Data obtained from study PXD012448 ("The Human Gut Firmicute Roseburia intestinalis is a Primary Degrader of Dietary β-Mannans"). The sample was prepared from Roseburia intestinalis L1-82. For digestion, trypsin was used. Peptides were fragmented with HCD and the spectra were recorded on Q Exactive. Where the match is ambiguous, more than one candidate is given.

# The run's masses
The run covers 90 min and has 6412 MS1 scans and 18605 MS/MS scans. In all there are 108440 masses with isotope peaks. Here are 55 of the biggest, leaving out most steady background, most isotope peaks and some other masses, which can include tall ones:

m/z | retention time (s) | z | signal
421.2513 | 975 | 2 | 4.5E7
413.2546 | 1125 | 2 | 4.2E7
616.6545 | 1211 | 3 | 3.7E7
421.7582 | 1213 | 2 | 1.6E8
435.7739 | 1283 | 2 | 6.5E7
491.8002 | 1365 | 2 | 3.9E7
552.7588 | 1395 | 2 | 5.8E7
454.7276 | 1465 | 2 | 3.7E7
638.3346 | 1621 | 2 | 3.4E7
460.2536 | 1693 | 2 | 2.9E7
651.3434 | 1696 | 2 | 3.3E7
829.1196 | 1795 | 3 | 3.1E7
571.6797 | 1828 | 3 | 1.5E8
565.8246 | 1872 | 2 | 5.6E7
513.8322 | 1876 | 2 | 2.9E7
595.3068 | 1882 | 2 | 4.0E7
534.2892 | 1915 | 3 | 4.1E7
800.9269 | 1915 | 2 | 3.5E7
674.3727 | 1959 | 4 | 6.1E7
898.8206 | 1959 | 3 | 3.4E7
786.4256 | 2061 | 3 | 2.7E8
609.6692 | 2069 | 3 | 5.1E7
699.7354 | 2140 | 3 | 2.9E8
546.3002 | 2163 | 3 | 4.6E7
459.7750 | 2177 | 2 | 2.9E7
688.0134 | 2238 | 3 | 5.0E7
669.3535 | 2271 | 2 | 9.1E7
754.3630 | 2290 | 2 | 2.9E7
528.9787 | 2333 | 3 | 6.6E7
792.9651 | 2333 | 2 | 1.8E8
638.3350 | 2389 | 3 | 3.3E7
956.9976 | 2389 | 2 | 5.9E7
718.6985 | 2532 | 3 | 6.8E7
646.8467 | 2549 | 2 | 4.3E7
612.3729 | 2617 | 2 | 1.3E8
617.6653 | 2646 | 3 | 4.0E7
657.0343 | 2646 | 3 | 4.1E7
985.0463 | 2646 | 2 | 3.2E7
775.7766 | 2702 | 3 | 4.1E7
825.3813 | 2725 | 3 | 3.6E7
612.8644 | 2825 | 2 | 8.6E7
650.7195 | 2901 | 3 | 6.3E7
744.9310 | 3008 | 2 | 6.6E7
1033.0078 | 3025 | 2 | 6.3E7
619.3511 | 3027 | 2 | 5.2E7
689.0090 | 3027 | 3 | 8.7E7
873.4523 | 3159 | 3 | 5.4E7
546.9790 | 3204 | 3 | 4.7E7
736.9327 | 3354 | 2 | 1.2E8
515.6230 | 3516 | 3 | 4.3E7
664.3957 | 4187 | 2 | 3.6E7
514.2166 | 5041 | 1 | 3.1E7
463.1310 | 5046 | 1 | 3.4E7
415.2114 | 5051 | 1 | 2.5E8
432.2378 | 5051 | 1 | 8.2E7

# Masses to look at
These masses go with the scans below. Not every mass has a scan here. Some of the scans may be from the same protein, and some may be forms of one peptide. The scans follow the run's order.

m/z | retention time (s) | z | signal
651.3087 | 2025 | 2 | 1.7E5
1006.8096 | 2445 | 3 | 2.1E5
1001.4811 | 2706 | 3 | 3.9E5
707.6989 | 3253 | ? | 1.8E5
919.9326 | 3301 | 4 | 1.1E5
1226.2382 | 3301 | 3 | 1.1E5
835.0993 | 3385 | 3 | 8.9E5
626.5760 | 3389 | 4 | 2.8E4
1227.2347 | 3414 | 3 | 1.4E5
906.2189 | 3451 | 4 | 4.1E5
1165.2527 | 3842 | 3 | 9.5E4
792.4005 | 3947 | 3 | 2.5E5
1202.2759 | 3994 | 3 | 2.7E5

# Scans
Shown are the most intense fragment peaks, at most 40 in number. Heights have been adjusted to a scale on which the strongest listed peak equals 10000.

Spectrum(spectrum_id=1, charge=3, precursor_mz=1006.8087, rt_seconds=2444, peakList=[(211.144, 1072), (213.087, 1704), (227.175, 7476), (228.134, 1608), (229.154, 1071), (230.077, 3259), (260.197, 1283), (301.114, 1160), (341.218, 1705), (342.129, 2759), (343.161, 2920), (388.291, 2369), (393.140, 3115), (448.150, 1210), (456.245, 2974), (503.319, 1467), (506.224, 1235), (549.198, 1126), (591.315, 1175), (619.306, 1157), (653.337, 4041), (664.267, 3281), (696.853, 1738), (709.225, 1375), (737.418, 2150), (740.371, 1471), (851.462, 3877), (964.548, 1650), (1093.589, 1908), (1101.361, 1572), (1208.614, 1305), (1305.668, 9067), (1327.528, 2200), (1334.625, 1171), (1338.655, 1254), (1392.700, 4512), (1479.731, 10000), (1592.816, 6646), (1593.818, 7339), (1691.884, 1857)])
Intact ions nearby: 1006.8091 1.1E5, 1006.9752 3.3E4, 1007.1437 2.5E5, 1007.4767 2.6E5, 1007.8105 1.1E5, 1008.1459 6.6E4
Proposed peptide: ILNDYC(+57.02)TM(+15.99)DNAVISSPDEINSFDKLK, 99%
Explained peaks:
213.087	PD internal
227.175	b2
228.134	LN internal
230.077	ND internal
260.197	y2
301.114	DNA internal
341.218	b3
342.129	PDE internal
343.161	LND internal
388.291	y3
393.140	NDY internal
448.150	M(+15.99)DNA internal
456.245	b4
503.319	y4
506.224	LNDY internal
591.315	a5
619.306	b5
653.337	y11^2
696.853	y12^2
737.418	y6
740.371	y13^2
851.462	y7
964.548	y8
1093.589	y9
1208.614	y10
1305.668	y11
1327.528	b11
1392.700	y12
1479.731	y13
1592.816	y14
1593.818	y14 iso1
1691.884	y15

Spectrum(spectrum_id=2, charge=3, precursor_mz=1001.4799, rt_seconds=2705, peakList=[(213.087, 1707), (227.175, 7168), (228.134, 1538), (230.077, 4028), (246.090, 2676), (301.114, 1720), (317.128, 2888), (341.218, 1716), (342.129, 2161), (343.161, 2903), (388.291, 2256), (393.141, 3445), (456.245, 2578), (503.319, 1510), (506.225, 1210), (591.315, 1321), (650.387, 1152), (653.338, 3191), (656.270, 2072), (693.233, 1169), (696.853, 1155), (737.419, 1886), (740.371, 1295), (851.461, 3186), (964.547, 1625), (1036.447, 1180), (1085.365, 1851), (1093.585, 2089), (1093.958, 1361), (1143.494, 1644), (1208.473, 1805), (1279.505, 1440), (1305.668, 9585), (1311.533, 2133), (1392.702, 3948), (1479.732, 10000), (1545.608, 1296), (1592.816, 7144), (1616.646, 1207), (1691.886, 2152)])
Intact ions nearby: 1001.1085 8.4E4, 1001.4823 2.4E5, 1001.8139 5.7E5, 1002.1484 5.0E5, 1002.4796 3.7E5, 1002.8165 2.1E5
Compared with scan 1, the neutral mass is about 15.99 Da lighter. The peaks in common include scan 1's y11, y11^2, y12, y12^2, y13, y13^2, y14 and y15. Shifted by that mass: that scan's b11 to 1311.533.
Proposed peptide: ILNDYC(+57.02)TMDNAVISSPDEINSFDKLK, 99%
Explained peaks:
213.087	PD internal
227.175	b2
228.134	LN internal
230.077	ND internal
301.114	DNA internal
341.218	b3
342.129	PDE internal
343.161	LND internal
388.291	y3
393.141	NDY internal
456.245	b4
503.319	y4
506.225	LNDY internal
650.387	y5
653.338	y11^2
696.853	y12^2
737.419	y6
740.371	y13^2
851.461	y7
964.547	y8
1093.585	y9
1305.668	y11
1311.533	b11
1392.702	y12
1479.732	y13
1592.816	y14
1691.886	y15

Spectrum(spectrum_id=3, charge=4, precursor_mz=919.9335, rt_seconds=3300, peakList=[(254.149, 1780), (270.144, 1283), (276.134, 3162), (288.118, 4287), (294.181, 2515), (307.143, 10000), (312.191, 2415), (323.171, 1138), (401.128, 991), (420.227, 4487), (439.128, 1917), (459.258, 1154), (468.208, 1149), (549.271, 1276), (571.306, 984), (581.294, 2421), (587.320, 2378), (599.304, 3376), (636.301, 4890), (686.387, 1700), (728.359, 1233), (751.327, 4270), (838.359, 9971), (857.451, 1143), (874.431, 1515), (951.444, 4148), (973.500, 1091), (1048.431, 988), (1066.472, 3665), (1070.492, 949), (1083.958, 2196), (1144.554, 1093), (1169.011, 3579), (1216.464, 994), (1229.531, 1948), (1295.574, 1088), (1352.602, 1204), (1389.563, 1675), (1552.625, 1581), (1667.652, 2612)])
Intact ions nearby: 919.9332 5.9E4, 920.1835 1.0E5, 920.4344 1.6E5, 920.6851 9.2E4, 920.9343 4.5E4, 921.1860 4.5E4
Proposed peptide: SEAPTLFQVNGPVGLANWKDYC(+57.02)YDLSDSEIC(+57.02)K, 99%
Explained peaks:
254.149	GPV internal
270.144	APT internal
276.134	FQ internal
288.118	b3
294.181	PTL-H2O internal
307.143	y2
312.191	PTL internal
420.227	y3
439.128	DYC(+57.02) internal
459.258	PTLF internal
468.208	b5-H2O
549.271	y4
571.306	a6
581.294	b6-H2O
587.320	PTLFQ internal
599.304	b6
636.301	y5
686.387	PTLFQV internal
728.359	b7-H2O
751.327	y6
838.359	y7
874.431	b8
951.444	y8
973.500	b9
1048.431	y16^2
1066.472	y9
1083.958	y17^2
1144.554	b11
1169.011	y19^2
1229.531	y10
1295.574	y22^2
1352.602	y23^2
1389.563	y11
1552.625	y12
1667.652	y13

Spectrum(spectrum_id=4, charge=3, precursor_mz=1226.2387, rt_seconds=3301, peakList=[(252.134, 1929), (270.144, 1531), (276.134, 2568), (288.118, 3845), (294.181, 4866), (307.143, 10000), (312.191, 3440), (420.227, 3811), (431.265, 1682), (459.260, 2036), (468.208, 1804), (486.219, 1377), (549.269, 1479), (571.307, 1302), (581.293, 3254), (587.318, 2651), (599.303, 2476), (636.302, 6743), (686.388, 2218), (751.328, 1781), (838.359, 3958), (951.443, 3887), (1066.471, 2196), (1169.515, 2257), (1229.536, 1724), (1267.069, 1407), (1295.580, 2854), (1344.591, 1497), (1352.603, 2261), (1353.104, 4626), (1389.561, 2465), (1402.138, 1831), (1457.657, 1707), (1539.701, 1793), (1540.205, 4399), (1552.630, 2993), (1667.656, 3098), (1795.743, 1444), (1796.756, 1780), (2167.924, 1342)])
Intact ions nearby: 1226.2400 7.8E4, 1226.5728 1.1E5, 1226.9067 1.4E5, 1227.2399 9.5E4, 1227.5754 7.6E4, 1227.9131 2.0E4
Same neutral mass as scan 3, in a different charge state and at about the same time. The peaks in common include that scan's y8, y9, y10, y11, y12, y13, y22^2 and y23^2.
Proposed peptide: SEAPTLFQVNGPVGLANWKDYC(+57.02)YDLSDSEIC(+57.02)K, 99%
Explained peaks:
252.134	APT-H2O internal
270.144	APT internal
276.134	FQ internal
288.118	b3
294.181	PTL-H2O internal
307.143	y2
312.191	PTL internal
420.227	y3
459.260	PTLF internal
468.208	b5-H2O
486.219	b5
549.269	y4
571.307	a6
581.293	b6-H2O
587.318	PTLFQ internal
599.303	b6
636.302	y5
686.388	PTLFQV internal
751.328	y6
838.359	y7
951.443	y8
1066.471	y9
1229.536	y10
1267.069	y21^2
1295.580	y22^2
1352.603	y23^2
1353.104	y23^2 iso1
1389.561	y11
1402.138	y24^2
1457.657	y25-NH3^2
1539.701	y26^2
1540.205	y26^2 iso1
1552.630	y12
1667.656	y13
1795.743	y14
1796.756	y14 iso1

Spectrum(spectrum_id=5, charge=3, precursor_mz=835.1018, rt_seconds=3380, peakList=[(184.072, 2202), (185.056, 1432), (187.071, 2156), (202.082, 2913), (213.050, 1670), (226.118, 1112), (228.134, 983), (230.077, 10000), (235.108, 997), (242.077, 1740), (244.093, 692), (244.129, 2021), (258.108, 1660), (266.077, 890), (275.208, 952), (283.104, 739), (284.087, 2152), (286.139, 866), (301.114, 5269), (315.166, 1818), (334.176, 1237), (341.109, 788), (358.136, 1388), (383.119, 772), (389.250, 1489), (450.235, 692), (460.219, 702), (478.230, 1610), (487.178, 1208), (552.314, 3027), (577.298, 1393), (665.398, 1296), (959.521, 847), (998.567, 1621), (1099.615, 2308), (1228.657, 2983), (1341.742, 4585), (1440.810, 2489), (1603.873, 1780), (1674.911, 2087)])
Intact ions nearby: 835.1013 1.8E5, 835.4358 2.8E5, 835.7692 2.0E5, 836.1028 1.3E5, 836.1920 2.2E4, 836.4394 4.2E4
Proposed peptide: NDAGEVSGVAYVLETYGLIYNKK, 50%; else NDAGEVSGVAYVLETYGIIYNKK, 50%
Explained peaks (top candidate):
187.071	DA internal
202.082	a2
213.050	b2-NH3
226.118	VSG-H2O internal
228.134	GVA internal
230.077	b2
235.108	AY internal
244.093	DAG internal
244.129	VSG internal
258.108	AGE internal
275.208	y2
283.104	b3-H2O
284.087	b3-NH3
286.139	GEV internal
301.114	b3
315.166	SGVA internal
334.176	VAY internal
341.109	b4-NH3
358.136	b4
389.250	y3
487.178	b5
552.314	y4
665.398	y5
959.521	y17^2
998.567	y8
1099.615	y9
1228.657	y10
1341.742	y11
1440.810	y12
1603.873	y13
1674.911	y14

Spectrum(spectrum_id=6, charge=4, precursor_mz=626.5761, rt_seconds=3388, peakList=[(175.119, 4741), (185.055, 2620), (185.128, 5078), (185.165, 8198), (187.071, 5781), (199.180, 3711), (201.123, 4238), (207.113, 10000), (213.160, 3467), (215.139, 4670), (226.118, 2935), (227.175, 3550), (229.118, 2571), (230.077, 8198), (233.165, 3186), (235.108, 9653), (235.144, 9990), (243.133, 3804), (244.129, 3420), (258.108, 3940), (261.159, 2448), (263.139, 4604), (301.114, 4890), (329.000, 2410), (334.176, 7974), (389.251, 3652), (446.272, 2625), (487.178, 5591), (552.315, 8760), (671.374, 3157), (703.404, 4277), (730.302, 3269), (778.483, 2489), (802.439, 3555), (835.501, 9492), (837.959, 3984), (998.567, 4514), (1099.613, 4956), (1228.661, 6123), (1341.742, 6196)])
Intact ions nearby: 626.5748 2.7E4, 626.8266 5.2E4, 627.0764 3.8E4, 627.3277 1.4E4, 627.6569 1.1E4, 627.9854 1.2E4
Proposed peptide: NDAGEVSGVAYVLETYGLIYNKK, 50%; else NDAGEVSGVAYVLETYGIIYNKK, 50%
Explained peaks (top candidate):
226.118	VSG-H2O internal
230.077	b2
244.129	VSG internal
258.108	AGE internal
301.114	b3
334.176	VAY internal
389.251	y3
487.178	b5
552.315	y4
671.374	y11^2
730.302	b8
778.483	y6
802.439	y13^2
835.501	y7
837.959	y14^2
998.567	y8
1099.613	y9
1228.661	y10
1341.742	y11

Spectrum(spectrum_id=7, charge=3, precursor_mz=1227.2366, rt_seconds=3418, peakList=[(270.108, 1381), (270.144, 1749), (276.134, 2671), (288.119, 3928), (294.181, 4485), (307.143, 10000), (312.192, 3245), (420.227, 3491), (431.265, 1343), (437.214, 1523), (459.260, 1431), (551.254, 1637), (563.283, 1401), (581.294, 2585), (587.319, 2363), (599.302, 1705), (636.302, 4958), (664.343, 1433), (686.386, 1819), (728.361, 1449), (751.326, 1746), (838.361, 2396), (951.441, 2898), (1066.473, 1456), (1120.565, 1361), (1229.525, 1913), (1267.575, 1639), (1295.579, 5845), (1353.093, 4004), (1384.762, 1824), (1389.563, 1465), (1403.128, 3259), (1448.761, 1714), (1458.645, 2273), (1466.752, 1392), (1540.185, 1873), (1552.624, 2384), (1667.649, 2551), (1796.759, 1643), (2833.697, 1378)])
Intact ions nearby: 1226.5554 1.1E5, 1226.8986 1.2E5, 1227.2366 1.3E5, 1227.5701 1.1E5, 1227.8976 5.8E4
Proposed peptide: SEAPTLFQVN(+0.98)GPVGLANWKDYC(+57.02)YDLSDSEIC(+57.02)K as its M+2 isotope, 85%
Explained peaks:
270.108	b3-H2O
270.144	APT internal
276.134	FQ internal
288.119	b3
294.181	PTL-H2O internal
307.143	y2
312.192	PTL internal
420.227	y3
459.260	PTLF internal
581.294	b6-H2O
587.319	PTLFQ internal
599.302	b6
636.302	y5
686.386	PTLFQV internal
728.361	b7-H2O
751.326	y6
838.361	y7
951.441	y8
1066.473	y9
1229.525	y10
1295.579	y22^2
1353.093	y23^2
1389.563	y11
1540.185	y26^2
1552.624	y12
1667.649	y13

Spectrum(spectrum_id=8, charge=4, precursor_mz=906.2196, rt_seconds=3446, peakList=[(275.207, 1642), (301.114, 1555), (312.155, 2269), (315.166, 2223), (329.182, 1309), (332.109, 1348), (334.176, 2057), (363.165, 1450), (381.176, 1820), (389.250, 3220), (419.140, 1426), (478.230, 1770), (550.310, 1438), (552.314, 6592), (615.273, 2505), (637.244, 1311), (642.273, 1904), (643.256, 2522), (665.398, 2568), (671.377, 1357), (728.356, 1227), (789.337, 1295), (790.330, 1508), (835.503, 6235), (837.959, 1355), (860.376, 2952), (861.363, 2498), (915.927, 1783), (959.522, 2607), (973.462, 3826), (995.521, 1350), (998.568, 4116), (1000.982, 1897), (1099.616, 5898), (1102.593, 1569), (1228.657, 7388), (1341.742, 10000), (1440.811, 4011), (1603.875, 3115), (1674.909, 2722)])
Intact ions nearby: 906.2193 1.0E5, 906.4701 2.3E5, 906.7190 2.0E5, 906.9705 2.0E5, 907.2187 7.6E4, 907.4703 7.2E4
Proposed peptide: QLSSEDFALKNDAGEVSGVAYVLETYGLIYNKK, 45%; else QLSSEDFALKNDAGEVSGVAYVLETYGIIYNKK, 45%
Explained peaks (top candidate):
275.207	y2
301.114	NDA internal
312.155	b3-NH3
315.166	SGVA internal
329.182	b3
332.109	SED internal
334.176	VAY internal
389.250	y3
419.140	SSED internal
550.310	y9^2
552.314	y4
642.273	b6-H2O
643.256	b6-NH3
665.398	y5
671.377	y11^2
789.337	b7-H2O
790.330	b7-NH3
835.503	y7
837.959	y14^2
860.376	b8-H2O
861.363	b8-NH3
915.927	b18-H2O^2
959.522	y17^2
973.462	b9-H2O
998.568	y8
1000.982	b20-H2O^2
1099.616	y9
1228.657	y10
1341.742	y11
1440.811	y12
1603.875	y13
1674.909	y14

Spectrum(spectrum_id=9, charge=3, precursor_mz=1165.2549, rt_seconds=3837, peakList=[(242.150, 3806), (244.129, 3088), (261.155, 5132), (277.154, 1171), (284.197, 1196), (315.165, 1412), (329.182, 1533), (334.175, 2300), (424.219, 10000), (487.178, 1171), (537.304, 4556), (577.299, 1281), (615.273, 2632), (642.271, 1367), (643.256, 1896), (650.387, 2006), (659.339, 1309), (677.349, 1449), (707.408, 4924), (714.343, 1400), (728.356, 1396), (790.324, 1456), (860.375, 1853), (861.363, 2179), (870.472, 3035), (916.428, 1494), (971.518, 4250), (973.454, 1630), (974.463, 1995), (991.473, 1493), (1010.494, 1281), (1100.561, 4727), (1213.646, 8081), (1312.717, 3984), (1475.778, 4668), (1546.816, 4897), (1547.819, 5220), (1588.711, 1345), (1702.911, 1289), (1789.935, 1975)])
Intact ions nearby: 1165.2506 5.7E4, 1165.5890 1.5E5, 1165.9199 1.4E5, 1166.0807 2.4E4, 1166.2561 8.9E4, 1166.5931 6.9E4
Proposed peptide: QLSSEDFALKNDAGEVSGVAYVLETYGLIYNK, 50%; else QLSSEDFALKNDAGEVSGVAYVLETYGIIYNK, 50%
Explained peaks (top candidate):
242.150	b2
244.129	y2-NH3
261.155	y2
277.154	IY internal
284.197	GLI internal
315.165	SGVA internal
329.182	b3
334.175	VAY internal
424.219	y3
537.304	y4
642.271	b6-H2O
643.256	b6-NH3
650.387	y5
707.408	y6
790.324	b7-NH3
860.375	b8-H2O
861.363	b8-NH3
870.472	y7
916.428	b18-NH3^2
971.518	y8
973.454	b9-H2O
974.463	b19^2
991.473	b9
1100.561	y9
1213.646	y10
1312.717	y11
1475.778	y12
1546.816	y13
1547.819	y13 iso1
1588.711	b15-NH3
1702.911	y15
1789.935	y16

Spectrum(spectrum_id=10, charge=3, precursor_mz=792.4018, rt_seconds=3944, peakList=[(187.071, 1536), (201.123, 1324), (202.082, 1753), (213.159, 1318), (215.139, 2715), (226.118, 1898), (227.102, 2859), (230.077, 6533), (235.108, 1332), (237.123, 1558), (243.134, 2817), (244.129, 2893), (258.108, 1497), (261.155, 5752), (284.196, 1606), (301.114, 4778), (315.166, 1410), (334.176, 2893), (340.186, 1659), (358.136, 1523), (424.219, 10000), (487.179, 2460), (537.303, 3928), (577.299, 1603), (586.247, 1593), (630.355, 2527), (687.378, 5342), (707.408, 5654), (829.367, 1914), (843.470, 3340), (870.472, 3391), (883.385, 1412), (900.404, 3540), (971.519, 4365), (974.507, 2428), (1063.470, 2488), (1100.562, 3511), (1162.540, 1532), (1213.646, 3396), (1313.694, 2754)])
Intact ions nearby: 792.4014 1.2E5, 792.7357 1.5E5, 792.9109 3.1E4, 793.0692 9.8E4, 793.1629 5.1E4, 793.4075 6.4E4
Proposed peptide: NDAGEVSGVAYVLETYGLIYNK, 50%; else NDAGEVSGVAYVLETYGIIYNK, 50%
Explained peaks (top candidate):
187.071	DA internal
202.082	a2
213.159	VL internal
215.139	LE-CO internal
230.077	b2
235.108	AY internal
243.134	LE internal
244.129	y2-NH3
258.108	AGE internal
261.155	y2
284.196	GLI internal
301.114	b3
315.166	SGVA internal
334.176	VAY internal
358.136	b4
424.219	y3
487.179	b5
537.303	y4
586.247	b6
707.408	y6
829.367	b9
870.472	y7
883.385	b10-NH3
900.404	b10
971.519	y8
1063.470	b11
1100.562	y9
1162.540	b12
1213.646	y10

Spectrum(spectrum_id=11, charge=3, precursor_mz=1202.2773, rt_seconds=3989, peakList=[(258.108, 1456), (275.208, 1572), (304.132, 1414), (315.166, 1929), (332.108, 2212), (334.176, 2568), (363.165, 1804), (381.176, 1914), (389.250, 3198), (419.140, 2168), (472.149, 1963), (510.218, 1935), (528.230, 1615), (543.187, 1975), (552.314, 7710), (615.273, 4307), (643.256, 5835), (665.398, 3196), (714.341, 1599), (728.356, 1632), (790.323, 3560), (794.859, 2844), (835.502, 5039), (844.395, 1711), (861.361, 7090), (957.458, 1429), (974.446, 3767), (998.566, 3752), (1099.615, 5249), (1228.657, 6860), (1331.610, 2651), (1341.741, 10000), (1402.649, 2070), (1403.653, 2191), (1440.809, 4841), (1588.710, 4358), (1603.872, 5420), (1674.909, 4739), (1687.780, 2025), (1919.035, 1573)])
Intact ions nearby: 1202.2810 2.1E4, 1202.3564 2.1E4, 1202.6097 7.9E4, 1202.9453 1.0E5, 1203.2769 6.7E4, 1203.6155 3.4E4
Proposed peptide: (-17.03)-QLSSEDFALKNDAGEVSGVAYVLETYGLIYNKK, 50%; else (-17.03)-QLSSEDFALKNDAGEVSGVAYVLETYGIIYNKK, 50%
Explained peaks (top candidate):
258.108	AGE internal
275.208	y2
315.166	SGVA internal
332.108	SED internal
334.176	VAY internal
381.176	b4-H2O
389.250	y3
419.140	SSED internal
510.218	b5-H2O
528.230	b5
552.314	y4
643.256	b6
665.398	y5
790.323	b7
794.859	b15^2
835.502	y7
844.395	b16^2
861.361	b8
974.446	b9
998.566	y8
1099.615	y9
1228.657	y10
1331.610	b12
1341.741	y11
1402.649	b13
1403.653	b13 iso1
1440.809	y12
1588.710	b15
1603.872	y13
1674.909	y14
1687.780	b16

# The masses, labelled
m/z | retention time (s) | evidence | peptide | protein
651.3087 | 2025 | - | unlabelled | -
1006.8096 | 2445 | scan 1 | ILNDYC(+57.02)TM(+15.99)DNAVISSPDEINSFDKLK | ABC transporter, solute-binding protein (C7G847)
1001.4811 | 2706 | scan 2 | ILNDYC(+57.02)TMDNAVISSPDEINSFDKLK | ABC transporter, solute-binding protein (C7G847)
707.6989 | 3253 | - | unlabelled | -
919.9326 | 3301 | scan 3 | SEAPTLFQVNGPVGLANWKDYC(+57.02)YDLSDSEIC(+57.02)K | ABC transporter, solute-binding protein (C7G847)
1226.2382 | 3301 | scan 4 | SEAPTLFQVNGPVGLANWKDYC(+57.02)YDLSDSEIC(+57.02)K | ABC transporter, solute-binding protein (C7G847)
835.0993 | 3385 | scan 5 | NDAGEVSGVAYVLETYGLIYNKK (I or L uncertain) | ABC transporter, solute-binding protein (C7G847)
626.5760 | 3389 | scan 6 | NDAGEVSGVAYVLETYGLIYNKK (I or L uncertain) | ABC transporter, solute-binding protein (C7G847)
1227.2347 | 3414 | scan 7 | SEAPTLFQVN(+0.98)GPVGLANWKDYC(+57.02)YDLSDSEIC(+57.02)K as its M+2 isotope | ABC transporter, solute-binding protein (C7G847)
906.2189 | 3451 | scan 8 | QLSSEDFALKNDAGEVSGVAYVLETYGLIYNKK (I or L uncertain) | ABC transporter, solute-binding protein (C7G847)
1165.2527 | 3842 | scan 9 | QLSSEDFALKNDAGEVSGVAYVLETYGLIYNK (I or L uncertain) | ABC transporter, solute-binding protein (C7G847)
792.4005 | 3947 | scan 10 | NDAGEVSGVAYVLETYGLIYNK (I or L uncertain) | ABC transporter, solute-binding protein (C7G847)
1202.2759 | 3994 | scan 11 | (-17.03)-QLSSEDFALKNDAGEVSGVAYVLETYGLIYNKK (I or L uncertain) | ABC transporter, solute-binding protein (C7G847)

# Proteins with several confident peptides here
- Scans 1, 2, 3, 4, 5, 6, 7, 8, 9, 10 and 11: 6 peptides of ABC transporter, solute-binding protein (RIL182_01586, C7G847). These scans cover residues 120-210 of its 487 residues.